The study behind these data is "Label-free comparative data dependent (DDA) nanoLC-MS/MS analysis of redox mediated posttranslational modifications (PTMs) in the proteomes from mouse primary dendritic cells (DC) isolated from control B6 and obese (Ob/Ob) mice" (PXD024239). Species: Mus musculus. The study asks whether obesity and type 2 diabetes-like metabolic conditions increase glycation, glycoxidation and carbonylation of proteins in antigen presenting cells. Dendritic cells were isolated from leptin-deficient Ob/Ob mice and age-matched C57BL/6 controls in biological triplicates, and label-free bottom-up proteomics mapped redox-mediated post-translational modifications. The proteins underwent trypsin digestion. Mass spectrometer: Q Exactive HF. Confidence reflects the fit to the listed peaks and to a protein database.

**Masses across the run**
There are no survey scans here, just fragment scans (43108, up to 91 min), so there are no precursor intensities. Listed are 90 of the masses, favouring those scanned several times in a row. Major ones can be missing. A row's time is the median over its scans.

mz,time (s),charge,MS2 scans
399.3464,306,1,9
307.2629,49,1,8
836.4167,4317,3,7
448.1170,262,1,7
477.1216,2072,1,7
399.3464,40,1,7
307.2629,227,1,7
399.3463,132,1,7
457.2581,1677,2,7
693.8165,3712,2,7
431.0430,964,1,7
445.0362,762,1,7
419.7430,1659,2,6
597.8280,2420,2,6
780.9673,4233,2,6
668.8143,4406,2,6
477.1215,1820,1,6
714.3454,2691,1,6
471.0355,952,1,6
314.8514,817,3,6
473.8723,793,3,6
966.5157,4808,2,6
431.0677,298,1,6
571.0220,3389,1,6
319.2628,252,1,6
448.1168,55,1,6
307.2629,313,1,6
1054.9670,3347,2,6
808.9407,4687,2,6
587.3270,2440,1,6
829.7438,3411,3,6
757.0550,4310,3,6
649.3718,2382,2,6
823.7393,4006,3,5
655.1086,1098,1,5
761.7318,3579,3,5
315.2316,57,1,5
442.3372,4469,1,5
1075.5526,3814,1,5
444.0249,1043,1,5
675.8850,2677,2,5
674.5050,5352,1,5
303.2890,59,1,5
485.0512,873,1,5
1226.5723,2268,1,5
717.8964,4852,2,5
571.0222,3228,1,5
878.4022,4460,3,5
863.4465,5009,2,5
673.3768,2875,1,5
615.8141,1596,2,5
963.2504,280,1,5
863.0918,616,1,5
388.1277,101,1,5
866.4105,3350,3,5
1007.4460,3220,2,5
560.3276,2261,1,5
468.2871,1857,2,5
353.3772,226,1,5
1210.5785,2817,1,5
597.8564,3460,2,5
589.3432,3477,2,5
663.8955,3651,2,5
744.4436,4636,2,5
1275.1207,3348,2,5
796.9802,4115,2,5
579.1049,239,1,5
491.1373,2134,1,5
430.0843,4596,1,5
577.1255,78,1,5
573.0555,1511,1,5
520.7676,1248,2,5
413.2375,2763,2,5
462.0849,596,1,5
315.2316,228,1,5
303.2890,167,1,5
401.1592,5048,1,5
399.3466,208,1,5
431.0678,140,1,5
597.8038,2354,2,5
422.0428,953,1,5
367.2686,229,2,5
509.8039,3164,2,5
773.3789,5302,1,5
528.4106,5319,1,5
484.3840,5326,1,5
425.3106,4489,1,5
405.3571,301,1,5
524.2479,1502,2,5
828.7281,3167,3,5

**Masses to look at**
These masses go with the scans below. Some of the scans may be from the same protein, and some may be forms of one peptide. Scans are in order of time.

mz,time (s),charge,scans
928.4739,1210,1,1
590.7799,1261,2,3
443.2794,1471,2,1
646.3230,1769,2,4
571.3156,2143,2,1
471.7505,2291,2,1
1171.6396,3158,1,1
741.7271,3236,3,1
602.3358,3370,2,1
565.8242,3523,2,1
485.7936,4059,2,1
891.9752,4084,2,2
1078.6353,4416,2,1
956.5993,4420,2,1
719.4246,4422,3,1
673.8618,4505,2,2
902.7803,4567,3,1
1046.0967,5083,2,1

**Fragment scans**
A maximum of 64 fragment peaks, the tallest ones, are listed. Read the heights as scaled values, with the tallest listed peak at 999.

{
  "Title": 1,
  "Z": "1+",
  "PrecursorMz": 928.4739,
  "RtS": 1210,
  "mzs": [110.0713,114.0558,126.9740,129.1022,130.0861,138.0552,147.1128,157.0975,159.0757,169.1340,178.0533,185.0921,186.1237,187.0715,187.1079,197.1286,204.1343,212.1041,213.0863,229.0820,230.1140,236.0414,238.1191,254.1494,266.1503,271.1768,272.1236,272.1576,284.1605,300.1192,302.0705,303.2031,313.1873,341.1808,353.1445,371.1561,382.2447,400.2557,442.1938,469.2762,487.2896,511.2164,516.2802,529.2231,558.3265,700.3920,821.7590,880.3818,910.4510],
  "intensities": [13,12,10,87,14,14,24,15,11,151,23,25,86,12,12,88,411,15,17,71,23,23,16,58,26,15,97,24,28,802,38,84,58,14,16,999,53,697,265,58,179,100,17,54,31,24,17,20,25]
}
Shortlist: {"[+42.0106]-ADAAASPVGK": "99%"}
From: Lysine-specific demethylase 3B (Kdm3b, Q6ZPY7)
Interpreted peaks: 371.1561 b4, 300.1192 b3, 400.2557 y4, 204.1343 y2, 442.1938 b5, 487.2896 y5, 169.1340 PV-CO internal, 511.2164 b6-H2O, 272.1236 a3, 197.1286 PV internal, 129.1022 y1-H2O, 186.1237 y2-H2O, 303.2031 y3, 229.0820 b2, 254.1494 PVG internal, 469.2762 y5-H2O, 529.2231 b6, 382.2447 y4-H2O, 558.3265 y6, 284.1605 SPV internal, 266.1503 SPV-H2O internal, 185.0921 SP internal, 147.1128 y1, 230.1140 AAS internal, 212.1041 AAS-H2O internal, 157.0975 VG internal, 341.1808 SPVG internal, 114.0558 b1, 187.0715 DA internal, 159.0757 AS internal

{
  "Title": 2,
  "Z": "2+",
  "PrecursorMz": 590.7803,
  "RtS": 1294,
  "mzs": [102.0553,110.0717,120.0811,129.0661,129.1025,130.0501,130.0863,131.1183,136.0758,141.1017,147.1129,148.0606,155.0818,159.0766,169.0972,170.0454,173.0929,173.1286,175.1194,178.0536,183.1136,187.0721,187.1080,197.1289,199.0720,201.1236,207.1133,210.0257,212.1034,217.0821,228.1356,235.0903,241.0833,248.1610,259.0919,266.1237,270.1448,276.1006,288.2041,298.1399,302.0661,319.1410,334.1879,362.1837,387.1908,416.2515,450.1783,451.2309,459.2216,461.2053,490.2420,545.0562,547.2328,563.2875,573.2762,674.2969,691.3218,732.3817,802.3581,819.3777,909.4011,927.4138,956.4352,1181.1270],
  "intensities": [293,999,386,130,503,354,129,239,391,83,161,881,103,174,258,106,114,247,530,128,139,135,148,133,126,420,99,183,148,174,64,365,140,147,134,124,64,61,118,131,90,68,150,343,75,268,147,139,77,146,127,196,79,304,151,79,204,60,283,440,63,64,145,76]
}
Shortlist: {"[-17.0265]-QIHQQLC[+57.0215]DR": "99%"}
From: Tubulin-specific chaperone D (Tbcd, Q8BYA0)
Interpreted peaks: 110.0717 immonium H, 175.1194 y1, 819.3777 y6, 362.1837 b3, 802.3581 y6-NH3, 691.3218 y5, 334.1879 a3, 450.1783 y3, 956.4352 y7, 197.1289 a2, 490.2420 b4, 207.1133 b2-H2O, 674.2969 y5-NH3

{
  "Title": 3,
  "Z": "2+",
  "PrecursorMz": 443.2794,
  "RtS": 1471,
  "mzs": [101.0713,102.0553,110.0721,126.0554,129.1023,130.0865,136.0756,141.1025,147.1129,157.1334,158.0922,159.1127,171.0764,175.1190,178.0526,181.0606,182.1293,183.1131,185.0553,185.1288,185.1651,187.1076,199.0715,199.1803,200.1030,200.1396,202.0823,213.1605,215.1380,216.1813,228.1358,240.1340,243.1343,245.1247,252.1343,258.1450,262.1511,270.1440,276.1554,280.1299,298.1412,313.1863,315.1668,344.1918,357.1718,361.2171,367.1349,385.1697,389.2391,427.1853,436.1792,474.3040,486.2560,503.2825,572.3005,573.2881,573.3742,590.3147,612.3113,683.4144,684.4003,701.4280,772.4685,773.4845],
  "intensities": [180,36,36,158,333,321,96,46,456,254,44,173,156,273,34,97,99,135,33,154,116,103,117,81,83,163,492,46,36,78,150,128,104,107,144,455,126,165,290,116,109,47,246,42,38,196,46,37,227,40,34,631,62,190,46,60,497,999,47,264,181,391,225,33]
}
Shortlist: {"LAQVIVSR": "99%"}
From: Cytokine-like nuclear factor N-PAC (Glyr1, Q922P9)
Interpreted peaks: 474.3040 y4, 573.3742 y5, 701.4280 y6, 175.1190 y1, 683.4144 y6-H2O, 157.1334 a2, 772.4685 y7, 361.2171 y3, 684.4003 y6-NH3, 101.0713 immonium Q, 185.1288 b2, 262.1511 y2, 245.1247 y2-NH3, 313.1863 b3, 158.0922 y1-NH3, 344.1918 y3-NH3

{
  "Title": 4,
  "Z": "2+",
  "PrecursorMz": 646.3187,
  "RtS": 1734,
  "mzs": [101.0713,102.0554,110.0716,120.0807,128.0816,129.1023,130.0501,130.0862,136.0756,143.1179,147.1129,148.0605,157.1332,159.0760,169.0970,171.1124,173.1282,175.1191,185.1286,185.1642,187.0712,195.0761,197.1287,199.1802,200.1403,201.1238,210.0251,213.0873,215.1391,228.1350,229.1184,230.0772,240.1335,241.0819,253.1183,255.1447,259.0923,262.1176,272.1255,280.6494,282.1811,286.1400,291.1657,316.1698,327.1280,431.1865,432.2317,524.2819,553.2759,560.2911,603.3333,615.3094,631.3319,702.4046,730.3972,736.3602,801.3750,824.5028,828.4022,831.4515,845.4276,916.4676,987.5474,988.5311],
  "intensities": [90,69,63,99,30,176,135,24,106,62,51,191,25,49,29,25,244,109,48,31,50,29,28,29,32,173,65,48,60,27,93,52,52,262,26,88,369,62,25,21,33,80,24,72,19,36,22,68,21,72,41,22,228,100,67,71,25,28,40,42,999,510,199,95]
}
Shortlist: {"RFQQAVDAVEE": "99%"}
From: Cytokine-like nuclear factor N-PAC (Glyr1, Q922P9)
Interpreted peaks: 845.4276 b7, 916.4676 b8, 259.0923 y2-H2O, 631.3319 b5, 148.0605 y1, 201.1238 VE-CO internal, 130.0501 y1-H2O, 702.4046 a6, 120.0807 immonium F, 229.1184 VE internal, 101.0713 immonium Q, 286.1400 AVD internal, 316.1698 b5 2+, 560.2911 b4, 102.0554 immonium E, 730.3972 b6, 143.1179 AV-CO internal, 187.0712 DA internal, 159.0760 DA-CO internal, 603.3333 a5, 828.4022 b7-NH3, 171.1124 AV internal, 432.2317 b3

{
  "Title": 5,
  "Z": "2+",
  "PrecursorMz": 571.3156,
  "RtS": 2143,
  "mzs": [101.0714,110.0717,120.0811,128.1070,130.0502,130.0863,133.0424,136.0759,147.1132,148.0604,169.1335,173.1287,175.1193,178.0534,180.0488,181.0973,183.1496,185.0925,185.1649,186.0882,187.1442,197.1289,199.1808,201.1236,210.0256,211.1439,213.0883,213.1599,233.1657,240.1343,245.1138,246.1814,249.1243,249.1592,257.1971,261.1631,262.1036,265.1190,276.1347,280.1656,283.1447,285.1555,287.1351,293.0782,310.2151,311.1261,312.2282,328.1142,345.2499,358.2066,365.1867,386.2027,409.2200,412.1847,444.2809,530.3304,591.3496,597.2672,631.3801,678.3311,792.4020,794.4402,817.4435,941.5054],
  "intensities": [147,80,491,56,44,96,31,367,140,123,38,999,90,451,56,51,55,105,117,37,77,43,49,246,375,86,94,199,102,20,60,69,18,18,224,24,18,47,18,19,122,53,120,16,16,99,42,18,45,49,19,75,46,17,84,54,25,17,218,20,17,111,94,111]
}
Shortlist: {"TVFYTGQVVK": "99%"}
From: Protein RRP5 homolog (Pdcd11, Q6NS46)
Interpreted peaks: 173.1287 a2, 120.0811 immonium F, 136.0759 immonium Y, 201.1236 b2, 631.3801 y6, 101.0714 immonium Q, 147.1132 y1, 287.1351 TGQ internal, 794.4402 y7, 941.5054 y8, 130.0863 y1-NH3, 386.2027 TGQV internal, 246.1814 y2, 530.3304 y5, 285.1555 GQV internal, 265.1190 YT internal, 345.2499 y3, 186.0882 GQ internal, 412.1847 FYT internal

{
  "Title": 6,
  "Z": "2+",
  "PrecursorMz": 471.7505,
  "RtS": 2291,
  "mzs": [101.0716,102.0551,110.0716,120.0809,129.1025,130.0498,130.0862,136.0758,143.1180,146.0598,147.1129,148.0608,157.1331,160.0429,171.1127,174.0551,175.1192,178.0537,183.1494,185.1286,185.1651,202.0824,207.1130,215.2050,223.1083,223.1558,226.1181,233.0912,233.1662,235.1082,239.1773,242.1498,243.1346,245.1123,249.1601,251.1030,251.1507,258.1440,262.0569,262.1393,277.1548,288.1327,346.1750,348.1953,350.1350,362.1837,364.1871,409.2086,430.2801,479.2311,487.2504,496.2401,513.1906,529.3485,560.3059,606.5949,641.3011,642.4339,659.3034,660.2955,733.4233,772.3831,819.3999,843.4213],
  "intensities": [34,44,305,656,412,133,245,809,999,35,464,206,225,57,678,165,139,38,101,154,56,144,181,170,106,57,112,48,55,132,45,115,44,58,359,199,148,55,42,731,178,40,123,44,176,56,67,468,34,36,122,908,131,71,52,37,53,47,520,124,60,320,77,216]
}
Shortlist: {"VALYSFDK": "99%"}
From: Vesicle-fusing ATPase (Nsf, P46460)
Interpreted peaks: 143.1180 a2, 496.2401 y4, 136.0758 immonium Y, 262.1393 y2, 171.1127 b2, 120.0809 immonium F, 659.3034 y5, 409.2086 y3, 147.1129 y1, 129.1025 y1-H2O, 249.1601 LY-CO internal, 772.3831 y6, 130.0862 y1-NH3, 157.1331 AL-CO internal, 843.4213 y7, 251.1030 YS internal, 207.1130 SF-CO internal, 277.1548 LY internal, 350.1350 SFD internal, 185.1286 AL internal, 235.1082 SF internal, 346.1750 LYS-H2O internal, 223.1083 YS-CO internal, 364.1871 LYS internal, 245.1123 y2-NH3, 233.0912 YS-H2O internal

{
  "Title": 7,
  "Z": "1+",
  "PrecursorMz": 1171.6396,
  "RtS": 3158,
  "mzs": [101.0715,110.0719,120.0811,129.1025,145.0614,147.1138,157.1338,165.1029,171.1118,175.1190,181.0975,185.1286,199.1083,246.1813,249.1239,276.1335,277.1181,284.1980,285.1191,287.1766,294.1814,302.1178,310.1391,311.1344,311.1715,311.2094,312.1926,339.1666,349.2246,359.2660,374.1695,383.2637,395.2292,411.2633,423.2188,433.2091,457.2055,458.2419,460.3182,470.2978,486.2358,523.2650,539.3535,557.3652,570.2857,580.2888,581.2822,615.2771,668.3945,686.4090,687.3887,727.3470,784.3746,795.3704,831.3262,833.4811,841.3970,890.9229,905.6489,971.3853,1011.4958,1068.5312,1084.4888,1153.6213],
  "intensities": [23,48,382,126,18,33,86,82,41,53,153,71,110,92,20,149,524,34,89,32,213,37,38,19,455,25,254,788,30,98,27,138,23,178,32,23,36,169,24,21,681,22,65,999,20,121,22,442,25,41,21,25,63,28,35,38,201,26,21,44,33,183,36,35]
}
Shortlist: {"[-17.0265]-QAGVFEPTIVK": "99%"}
From: T-complex protein 1 subunit alpha (Tcp1, P11983)
Interpreted peaks: 557.3652 y5, 339.1666 b4, 486.2358 b5, 277.1181 FE internal, 311.1715 a4, 615.2771 b6, 120.0811 immonium F, 312.1926 PTI internal, 294.1814 PTI-H2O internal, 411.2633 PTIV internal, 458.2419 a5, 181.0975 PT-H2O internal, 129.1025 y1-H2O, 199.1083 PT internal, 359.2660 y3, 246.1813 y2, 539.3535 y5-H2O, 686.4090 y6, 171.1118 PT-CO internal, 833.4811 y7, 1153.6213 p-H2O, 147.1138 y1, 795.3704 b8-H2O, 374.1695 FEP internal, 668.3945 y6-H2O, 460.3182 y4, 101.0715 immonium Q, 433.2091 GVFE internal, 249.1239 FE-CO internal

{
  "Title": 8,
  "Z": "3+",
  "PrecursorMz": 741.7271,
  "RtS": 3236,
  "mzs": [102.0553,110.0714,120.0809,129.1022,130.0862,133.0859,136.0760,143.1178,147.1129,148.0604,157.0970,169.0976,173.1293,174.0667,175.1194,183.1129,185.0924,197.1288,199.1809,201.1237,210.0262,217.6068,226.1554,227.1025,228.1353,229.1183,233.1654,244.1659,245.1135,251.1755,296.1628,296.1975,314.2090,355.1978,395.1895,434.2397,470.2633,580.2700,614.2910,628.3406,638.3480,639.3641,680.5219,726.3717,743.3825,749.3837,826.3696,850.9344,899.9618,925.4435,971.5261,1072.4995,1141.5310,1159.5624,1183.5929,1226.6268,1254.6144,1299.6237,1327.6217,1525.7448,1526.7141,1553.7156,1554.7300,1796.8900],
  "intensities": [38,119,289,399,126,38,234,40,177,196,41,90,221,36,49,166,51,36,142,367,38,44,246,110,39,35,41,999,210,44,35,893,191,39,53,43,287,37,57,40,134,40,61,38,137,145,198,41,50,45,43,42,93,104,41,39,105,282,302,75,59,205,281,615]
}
Shortlist: {"LSLLPSDTGRPDVFSPAPEPK": "99%"}
From: Protein RRP5 homolog (Pdcd11, Q6NS46)
Interpreted peaks: 244.1659 y2, 296.1975 b3-H2O, 1796.8900 y17, 129.1022 y1-H2O, 201.1237 b2, 120.0809 immonium F, 470.2633 y4, 226.1554 y2-H2O, 173.1293 a2, 314.2090 b3, 147.1129 y1, 183.1129 b2-H2O, 749.3837 y14 2+, 638.3480 y6, 130.0862 y1-NH3, 227.1025 PE internal, 169.0976 PA internal, 614.2910 PSDTGR internal, 185.0924 PS internal, 971.5261 y9, 157.0970 PS-CO internal, 1183.5929 y11, 355.1978 y3-H2O, 102.0553 immonium E

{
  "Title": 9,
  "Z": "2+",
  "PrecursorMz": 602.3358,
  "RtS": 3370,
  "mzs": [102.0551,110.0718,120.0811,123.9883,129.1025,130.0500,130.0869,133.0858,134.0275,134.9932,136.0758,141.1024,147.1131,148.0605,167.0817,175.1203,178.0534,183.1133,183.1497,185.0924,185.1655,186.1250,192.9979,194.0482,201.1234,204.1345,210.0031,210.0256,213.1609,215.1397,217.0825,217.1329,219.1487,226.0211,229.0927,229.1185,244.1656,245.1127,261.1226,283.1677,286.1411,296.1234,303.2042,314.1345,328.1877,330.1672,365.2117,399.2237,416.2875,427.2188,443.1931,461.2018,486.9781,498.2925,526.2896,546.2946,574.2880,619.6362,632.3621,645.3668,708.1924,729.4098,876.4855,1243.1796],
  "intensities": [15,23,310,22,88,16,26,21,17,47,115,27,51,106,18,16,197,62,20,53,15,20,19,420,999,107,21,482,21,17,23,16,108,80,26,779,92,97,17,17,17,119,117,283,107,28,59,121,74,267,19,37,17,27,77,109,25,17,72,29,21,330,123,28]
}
Shortlist: {"DLVFPSEIVGK": "99%"}
From: Small ribosomal subunit protein eS7 (Rps7, P62082)
Interpreted peaks: 201.1234 a2, 229.1185 b2, 729.4098 y7, 120.0811 immonium F, 314.1345 PSE internal, 427.2188 PSEI internal, 876.4855 y8, 399.2237 EIVG internal, 296.1234 PSE-H2O internal, 303.2042 y3, 328.1877 b3, 204.1345 y2, 129.1025 y1-H2O, 526.2896 PSEIV internal, 416.2875 y4, 632.3621 y6, 365.2117 y7 2+, 185.0924 PS internal, 147.1131 y1, 461.2018 FPSE internal, 330.1672 SEI internal, 130.0869 y1-NH3, 217.0825 SE internal, 213.1609 LV internal, 186.1250 y2-H2O, 167.0817 PS-H2O internal, 185.1655 LV-CO internal, 102.0551 immonium E

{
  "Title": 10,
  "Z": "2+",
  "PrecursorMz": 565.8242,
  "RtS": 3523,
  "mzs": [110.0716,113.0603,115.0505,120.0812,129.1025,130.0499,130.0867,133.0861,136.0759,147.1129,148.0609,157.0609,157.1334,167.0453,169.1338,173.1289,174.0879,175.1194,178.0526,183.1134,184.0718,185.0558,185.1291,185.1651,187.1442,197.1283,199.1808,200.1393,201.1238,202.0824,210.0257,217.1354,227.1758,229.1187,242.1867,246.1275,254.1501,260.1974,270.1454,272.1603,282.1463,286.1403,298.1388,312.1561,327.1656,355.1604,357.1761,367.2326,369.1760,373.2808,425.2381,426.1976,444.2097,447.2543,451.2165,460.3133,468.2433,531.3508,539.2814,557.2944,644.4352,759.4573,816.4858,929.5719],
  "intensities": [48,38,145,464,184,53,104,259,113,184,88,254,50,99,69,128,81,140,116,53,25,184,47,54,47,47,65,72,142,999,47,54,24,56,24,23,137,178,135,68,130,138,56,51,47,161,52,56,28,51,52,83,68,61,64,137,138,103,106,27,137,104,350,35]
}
Shortlist: {"SNIGDLASILK": "99%"}
From: Cleavage stimulation factor subunit 3 (Cstf3, Q99LI7)
Interpreted peaks: 202.0824 b2, 816.4858 y8, 185.0558 b2-NH3, 147.1129 y1, 129.1025 y1-H2O, 260.1974 y2, 355.1604 b4-NH3, 286.1403 IGD internal, 644.4352 y6, 460.3133 y4, 254.1501 LAS-H2O internal, 759.4573 y7, 130.0867 y1-NH3, 531.3508 y5, 174.0879 a2, 272.1603 LAS internal, 298.1388 b3-NH3, 357.1761 GDLA internal, 373.2808 y3, 929.5719 y9, 184.0718 b2-H2O, 242.1867 y2-H2O

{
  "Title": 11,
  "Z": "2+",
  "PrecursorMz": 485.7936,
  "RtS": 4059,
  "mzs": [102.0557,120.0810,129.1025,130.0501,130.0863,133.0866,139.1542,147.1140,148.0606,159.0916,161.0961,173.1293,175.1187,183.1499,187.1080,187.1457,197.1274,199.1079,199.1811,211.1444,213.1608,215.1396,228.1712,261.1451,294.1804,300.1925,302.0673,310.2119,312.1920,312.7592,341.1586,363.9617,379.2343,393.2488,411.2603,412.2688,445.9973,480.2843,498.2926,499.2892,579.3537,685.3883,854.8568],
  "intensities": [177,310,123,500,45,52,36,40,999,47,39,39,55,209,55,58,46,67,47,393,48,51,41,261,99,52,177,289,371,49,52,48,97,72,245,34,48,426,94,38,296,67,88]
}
Shortlist: {"TPLVSVLLE": "99%"}
From: Vesicle-fusing ATPase (Nsf, P46460)
Interpreted peaks: 148.0606 y1, 130.0501 y1-H2O, 480.2843 b5-H2O, 211.1444 PL internal, 312.1920 b3, 579.3537 b6-H2O, 310.2119 PLV internal, 261.1451 y2, 411.2603 b4, 183.1499 PL-CO internal, 102.0557 immonium E, 294.1804 b3-H2O, 498.2926 b5, 393.2488 b4-H2O, 199.1079 b2, 187.1080 VS internal, 300.1925 LVS internal, 213.1608 LV internal

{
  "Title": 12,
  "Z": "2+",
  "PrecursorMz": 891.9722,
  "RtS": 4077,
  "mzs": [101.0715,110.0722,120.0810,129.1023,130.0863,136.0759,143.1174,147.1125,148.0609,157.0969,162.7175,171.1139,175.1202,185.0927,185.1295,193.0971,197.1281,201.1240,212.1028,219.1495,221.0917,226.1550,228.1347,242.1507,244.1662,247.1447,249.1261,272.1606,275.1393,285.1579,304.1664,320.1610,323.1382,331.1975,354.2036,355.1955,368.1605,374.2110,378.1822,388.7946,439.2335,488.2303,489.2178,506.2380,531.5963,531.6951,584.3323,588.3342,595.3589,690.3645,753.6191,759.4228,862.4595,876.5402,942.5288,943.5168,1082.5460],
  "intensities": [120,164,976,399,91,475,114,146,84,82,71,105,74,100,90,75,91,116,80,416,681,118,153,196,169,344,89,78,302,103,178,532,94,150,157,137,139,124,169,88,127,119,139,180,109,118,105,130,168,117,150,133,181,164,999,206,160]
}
Shortlist: {"YGVFVQFPSGLSGLSPK": "99%"}
From: Protein RRP5 homolog (Pdcd11, Q6NS46)
Interpreted peaks: 942.5288 y10, 120.0810 immonium F, 221.0917 b2, 320.1610 b3, 136.0759 immonium Y, 219.1495 VF-CO internal, 129.1023 y1-H2O, 247.1447 VF internal, 304.1664 GVF internal, 244.1662 y2, 1082.5460 b10, 228.1347 VQ internal, 331.1975 y3, 147.1125 y1, 355.1955 PSGL internal, 588.3342 y6, 101.0715 immonium Q, 226.1550 y2-H2O, 201.1240 LS internal, 143.1174 GL-CO internal, 171.1139 GL internal, 185.0927 PS internal, 130.0863 y1-NH3, 157.0969 GV internal, 193.0971 a2

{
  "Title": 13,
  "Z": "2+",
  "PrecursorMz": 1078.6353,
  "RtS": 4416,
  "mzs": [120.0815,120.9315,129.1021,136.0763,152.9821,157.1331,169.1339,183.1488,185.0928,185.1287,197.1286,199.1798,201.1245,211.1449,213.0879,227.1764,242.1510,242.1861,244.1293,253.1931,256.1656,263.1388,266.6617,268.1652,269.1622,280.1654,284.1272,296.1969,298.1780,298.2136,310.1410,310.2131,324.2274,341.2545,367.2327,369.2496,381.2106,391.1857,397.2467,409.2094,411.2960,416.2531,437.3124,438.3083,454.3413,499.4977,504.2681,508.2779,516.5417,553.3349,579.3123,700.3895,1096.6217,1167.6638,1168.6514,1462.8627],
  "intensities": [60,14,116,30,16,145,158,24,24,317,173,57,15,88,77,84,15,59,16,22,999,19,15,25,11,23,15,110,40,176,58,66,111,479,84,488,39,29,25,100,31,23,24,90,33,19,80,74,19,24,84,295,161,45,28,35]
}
Shortlist: {"LAAIIPDPVVAPSIVPVLKDE": "90%"}
From: Cleavage stimulation factor subunit 3 (Cstf3, Q99LI7)
Interpreted peaks: 256.1656 b3, 369.2496 b4, 341.2545 a4, 185.1287 b2, 700.3895 y6, 298.2136 AII internal, 197.1286 PV internal, 1096.6217 y10, 169.1339 PV-CO internal, 157.1331 a2, 324.2274 IIP internal, 296.1969 PVV internal, 409.2094 PDPV internal, 438.3083 PVLK internal, 211.1449 IP internal, 579.3123 PDPVVA internal, 227.1764 II internal, 367.2327 PVVA internal, 504.2681 y4, 213.0879 PD internal, 508.2779 PDPVV internal, 310.2131 IVP internal, 242.1861 LK internal, 310.1410 PDP internal, 199.1798 II-CO internal, 1167.6638 y11, 298.1780 PSI internal, 1462.8627 y14, 391.1857 y3, 397.2467 PSIV internal, 268.1652 VAP internal, 185.0928 PS internal, 553.3349 PVLKD internal, 183.1488 IP-CO internal, 280.1654 PSI-H2O internal, 244.1293 KD internal, 201.1245 SI internal

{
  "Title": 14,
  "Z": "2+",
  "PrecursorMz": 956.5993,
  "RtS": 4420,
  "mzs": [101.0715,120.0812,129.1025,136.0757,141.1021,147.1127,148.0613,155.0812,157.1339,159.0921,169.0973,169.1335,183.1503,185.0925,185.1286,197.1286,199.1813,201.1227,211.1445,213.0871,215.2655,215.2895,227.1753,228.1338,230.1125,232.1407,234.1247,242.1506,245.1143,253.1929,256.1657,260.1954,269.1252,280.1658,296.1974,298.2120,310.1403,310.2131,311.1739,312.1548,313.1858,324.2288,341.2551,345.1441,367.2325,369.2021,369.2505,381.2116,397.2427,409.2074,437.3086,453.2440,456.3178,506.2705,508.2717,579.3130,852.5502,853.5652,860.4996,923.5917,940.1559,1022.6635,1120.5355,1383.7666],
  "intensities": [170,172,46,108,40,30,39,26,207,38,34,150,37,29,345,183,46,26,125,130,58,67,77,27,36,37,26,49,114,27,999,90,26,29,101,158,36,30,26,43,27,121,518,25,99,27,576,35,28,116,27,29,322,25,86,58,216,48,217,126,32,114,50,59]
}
Against scan 13, the neutral mass is about 244.07 Da lighter. The peaks in common include that scan's b2, b3 and b4. Moved by the same mass: scan 13's y3 to 147.1127 (y1 here), y4 to 260.1954 (y2 here), y6 to 456.3178 (y4 here), y10 to 852.5502 (y8 here), y11 to 923.5917 (y9 here).
Shortlist: {"LAAIIPDPVVAPSIVPVLK": "99%"}
From: Cleavage stimulation factor subunit 3 (Cstf3, Q99LI7)
Interpreted peaks: 256.1657 b3, 369.2505 b4, 341.2551 y3-H2O, 185.1286 b2, 456.3178 y4, 852.5502 y8, 157.1339 a2, 197.1286 PV internal, 298.2120 AII internal, 169.1335 PV-CO internal, 213.0871 PD internal, 923.5917 y9, 211.1445 IP internal, 324.2288 IIP internal, 409.2074 PDPV internal, 1022.6635 y10, 296.1974 PVV internal, 367.2325 PVVA internal, 260.1954 y2, 227.1753 II internal, 579.3130 PDPVVA internal, 129.1025 y1-H2O, 199.1813 II-CO internal, 312.1548 DPV internal, 141.1021 AP-CO internal, 183.1503 IP-CO internal, 310.1403 PDP internal, 169.0973 AP internal, 310.2131 IVP internal, 147.1127 y1, 185.0925 PS internal, 397.2427 PSIV internal, 201.1227 SI internal

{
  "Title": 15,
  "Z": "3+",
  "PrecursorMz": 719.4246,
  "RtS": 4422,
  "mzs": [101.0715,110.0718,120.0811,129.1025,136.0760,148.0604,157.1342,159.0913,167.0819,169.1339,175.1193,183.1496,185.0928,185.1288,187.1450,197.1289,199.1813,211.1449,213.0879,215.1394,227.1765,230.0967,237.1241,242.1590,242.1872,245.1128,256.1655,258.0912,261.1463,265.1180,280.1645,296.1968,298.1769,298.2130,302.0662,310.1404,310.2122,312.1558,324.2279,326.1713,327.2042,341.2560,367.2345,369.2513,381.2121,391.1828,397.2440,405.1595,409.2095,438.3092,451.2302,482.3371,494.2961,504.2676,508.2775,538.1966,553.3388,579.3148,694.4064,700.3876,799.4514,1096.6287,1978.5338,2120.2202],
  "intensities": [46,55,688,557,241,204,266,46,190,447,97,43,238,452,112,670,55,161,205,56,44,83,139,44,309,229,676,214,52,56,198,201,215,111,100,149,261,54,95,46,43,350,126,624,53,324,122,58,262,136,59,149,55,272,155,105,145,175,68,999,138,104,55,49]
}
The same neutral mass as scan 13, in a different charge state and at about the same time. The peaks in common include that scan's b2, b3, b4, y3, y4, y6 and y10.
Shortlist: {"LAAIIPDPVVAPSIVPVLKDE": "99%"}
From: Cleavage stimulation factor subunit 3 (Cstf3, Q99LI7)
Interpreted peaks: 700.3876 y6, 256.1655 b3, 369.2513 b4, 185.1288 b2, 341.2560 a4, 391.1828 y3, 504.2676 y4, 157.1342 a2, 409.2095 PDPV internal, 310.2122 IVP internal, 298.1769 PSI internal, 148.0604 y1, 296.1968 PVV internal, 280.1645 PSI-H2O internal, 579.3148 PDPVVA internal, 508.2775 PDPVV internal, 310.1404 PDP internal, 482.3371 b5, 553.3388 PVLKD internal, 799.4514 y7, 438.3092 PVLK internal, 367.2345 PVVA internal, 397.2440 PSIV internal, 298.2130 AII internal, 1096.6287 y10, 324.2279 IIP internal, 694.4064 b7, 494.2961 PSIVP internal, 312.1558 DPV internal, 326.1713 IPD internal

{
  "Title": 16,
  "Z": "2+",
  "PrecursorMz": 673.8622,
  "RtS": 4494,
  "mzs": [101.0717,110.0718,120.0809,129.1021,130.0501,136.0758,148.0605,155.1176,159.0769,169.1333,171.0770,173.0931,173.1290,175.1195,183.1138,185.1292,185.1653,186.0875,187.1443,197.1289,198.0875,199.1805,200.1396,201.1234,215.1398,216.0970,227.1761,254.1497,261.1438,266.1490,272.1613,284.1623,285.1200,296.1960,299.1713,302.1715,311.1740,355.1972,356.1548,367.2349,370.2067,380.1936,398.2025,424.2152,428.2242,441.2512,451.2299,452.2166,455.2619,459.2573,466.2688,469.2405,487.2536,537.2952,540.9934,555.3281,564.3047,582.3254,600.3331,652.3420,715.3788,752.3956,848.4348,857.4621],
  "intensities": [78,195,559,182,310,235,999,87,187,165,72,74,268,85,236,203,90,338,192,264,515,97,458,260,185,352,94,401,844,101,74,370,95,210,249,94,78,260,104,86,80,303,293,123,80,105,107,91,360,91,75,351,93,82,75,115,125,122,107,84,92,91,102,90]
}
Shortlist: {"ASGASILSTLANLE": "85%"}
From: T-complex protein 1 subunit alpha (Tcp1, P11983)
Interpreted peaks: 148.0605 y1, 261.1438 y2, 198.0875 b3-H2O, 254.1497 ASI-H2O internal, 284.1623 LST-H2O internal, 216.0970 b3, 469.2405 b6-H2O, 130.0501 y1-H2O, 299.1713 LAN internal, 159.0769 b2, 582.3254 b7-H2O, 600.3331 b7, 356.1548 b5-H2O, 302.1715 LST internal, 487.2536 b6, 459.2573 a6, 272.1613 ASI internal

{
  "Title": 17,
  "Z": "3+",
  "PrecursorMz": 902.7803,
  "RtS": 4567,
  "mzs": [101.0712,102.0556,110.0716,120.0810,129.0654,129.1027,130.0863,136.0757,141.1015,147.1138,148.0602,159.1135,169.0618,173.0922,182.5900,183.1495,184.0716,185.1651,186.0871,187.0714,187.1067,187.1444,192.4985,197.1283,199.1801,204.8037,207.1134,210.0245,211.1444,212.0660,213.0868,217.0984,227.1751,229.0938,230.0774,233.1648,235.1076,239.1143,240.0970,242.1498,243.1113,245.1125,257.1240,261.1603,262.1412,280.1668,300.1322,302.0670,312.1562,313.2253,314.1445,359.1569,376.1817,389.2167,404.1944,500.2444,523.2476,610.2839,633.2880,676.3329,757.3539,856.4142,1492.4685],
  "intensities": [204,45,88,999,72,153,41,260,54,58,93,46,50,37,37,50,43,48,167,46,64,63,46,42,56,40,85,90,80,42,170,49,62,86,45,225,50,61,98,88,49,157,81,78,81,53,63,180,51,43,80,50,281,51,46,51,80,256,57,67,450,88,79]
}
Shortlist: {"FIQQFNNQAFSVGQQLVFSFNDK": "90%"}
From: Vesicle-fusing ATPase (Nsf, P46460)
Interpreted peaks: 120.0810 immonium F, 757.3539 y6, 376.1817 y3, 610.2839 y5, 233.1648 a2, 101.0712 immonium Q, 186.0871 GQ internal, 245.1125 y2-NH3, 129.1027 y1-H2O, 856.4142 y7, 242.1498 IQ internal, 229.0938 NN internal, 207.1134 FS-CO internal, 262.1412 y2, 257.1240 QQ internal, 314.1445 NQA internal, 523.2476 y4, 261.1603 b2, 187.1067 SV internal, 147.1138 y1, 500.2444 b4-NH3, 389.2167 b3, 359.1569 y3-NH3, 235.1076 FS internal, 243.1113 NQ internal, 217.0984 FS-H2O internal, 404.1944 QQF internal, 159.1135 SV-CO internal, 230.0774 ND internal, 130.0863 y1-NH3

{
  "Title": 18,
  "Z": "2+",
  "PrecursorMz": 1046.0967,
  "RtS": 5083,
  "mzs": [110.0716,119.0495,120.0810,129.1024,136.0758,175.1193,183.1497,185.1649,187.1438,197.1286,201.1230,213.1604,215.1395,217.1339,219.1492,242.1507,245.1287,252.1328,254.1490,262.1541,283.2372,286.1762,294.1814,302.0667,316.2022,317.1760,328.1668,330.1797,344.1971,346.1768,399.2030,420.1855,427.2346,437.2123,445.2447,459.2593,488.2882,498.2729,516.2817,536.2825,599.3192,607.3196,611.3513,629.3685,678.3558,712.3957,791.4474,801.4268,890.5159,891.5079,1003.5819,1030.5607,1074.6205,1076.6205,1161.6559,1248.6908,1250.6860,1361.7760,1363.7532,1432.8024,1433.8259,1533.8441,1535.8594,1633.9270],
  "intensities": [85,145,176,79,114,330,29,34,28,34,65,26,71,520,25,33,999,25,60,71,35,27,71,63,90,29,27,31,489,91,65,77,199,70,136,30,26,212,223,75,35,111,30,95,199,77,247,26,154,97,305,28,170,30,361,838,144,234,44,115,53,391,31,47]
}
Shortlist: {"LTPFVTAISSALVIAAVFDR": "99%"}
From: Tubulin-specific chaperone D (Tbcd, Q8BYA0)
Interpreted peaks: 245.1287 PF internal, 1248.6908 y12, 217.1339 PF-CO internal, 344.1971 PFV internal, 1533.8441 y15, 1161.6559 y11, 175.1193 y1, 1003.5819 y9, 791.4474 y7, 1361.7760 y13, 516.2817 PFVTA internal, 678.3558 y6, 120.0810 immonium F, 1074.6205 y10, 890.5159 y8, 445.2447 TPFV internal, 1432.8024 y14, 607.3196 y5, 629.3685 PFVTAI internal, 346.1768 TPF internal, 420.1855 y3-NH3, 712.3957 b7-H2O, 536.2825 y4, 294.1814 b3-H2O, 215.1395 b2, 437.2123 y3, 201.1230 VT internal, 197.1286 b2-H2O, 185.1649 LV-CO internal, 242.1507 AAV internal, 459.2593 b4, 187.1438 a2, 328.1668 TPF-H2O internal, 286.1762 TAI internal, 213.1604 LV internal

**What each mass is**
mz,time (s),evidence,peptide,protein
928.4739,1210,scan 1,[+42.0106]-ADAAASPVGK,Kdm3b
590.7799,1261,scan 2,[-17.0265]-QIHQQLC[+57.0215]DR,Tbcd
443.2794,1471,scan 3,LAQVIVSR,Glyr1
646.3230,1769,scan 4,RFQQAVDAVEE,Glyr1
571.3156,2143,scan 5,TVFYTGQVVK,Pdcd11
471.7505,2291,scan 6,VALYSFDK,Nsf
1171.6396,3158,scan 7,[-17.0265]-QAGVFEPTIVK,Tcp1
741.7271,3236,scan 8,LSLLPSDTGRPDVFSPAPEPK,Pdcd11
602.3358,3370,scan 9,DLVFPSEIVGK,Rps7
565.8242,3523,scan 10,SNIGDLASILK,Cstf3
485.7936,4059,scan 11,TPLVSVLLE,Nsf
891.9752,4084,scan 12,YGVFVQFPSGLSGLSPK,Pdcd11
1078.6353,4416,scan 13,LAAIIPDPVVAPSIVPVLKDE,Cstf3
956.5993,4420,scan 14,LAAIIPDPVVAPSIVPVLK,Cstf3
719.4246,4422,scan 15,LAAIIPDPVVAPSIVPVLKDE,Cstf3
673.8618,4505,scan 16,ASGASILSTLANLE,Tcp1
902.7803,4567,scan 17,FIQQFNNQAFSVGQQLVFSFNDK,Nsf
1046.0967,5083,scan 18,LTPFVTAISSALVIAAVFDR,Tbcd

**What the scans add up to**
- Scans 2 and 18: 2 peptides of Tubulin-specific chaperone D (Tbcd, Q8BYA0). These scans cover residues 485-504 and 659-667 of its 1196 residues.
- Scans 3 and 4: 2 peptides of Cytokine-like nuclear factor N-PAC (Glyr1, Q922P9). These scans cover residues 78-88 and 364-371 of its 546 residues.
- Scans 5, 8 and 12: 3 peptides of Protein RRP5 homolog (Pdcd11, Q6NS46). These scans cover residues 584-593, 742-758 and 1404-1424 of its 1862 residues.
- Scans 6, 11 and 17: 3 peptides of Vesicle-fusing ATPase (Nsf, P46460). These scans cover residues 80-87, 121-143 and 534-542 of its 744 residues.
- Scans 7 and 16: 2 peptides of T-complex protein 1 subunit alpha (Tcp1, P11983). These scans cover residues 322-335 and 500-510 of its 556 residues.
- Scans 10, 13, 14 and 15: 3 peptides of Cleavage stimulation factor subunit 3 (Cstf3, Q99LI7). These scans cover residues 493-503 and 554-574 of its 717 residues.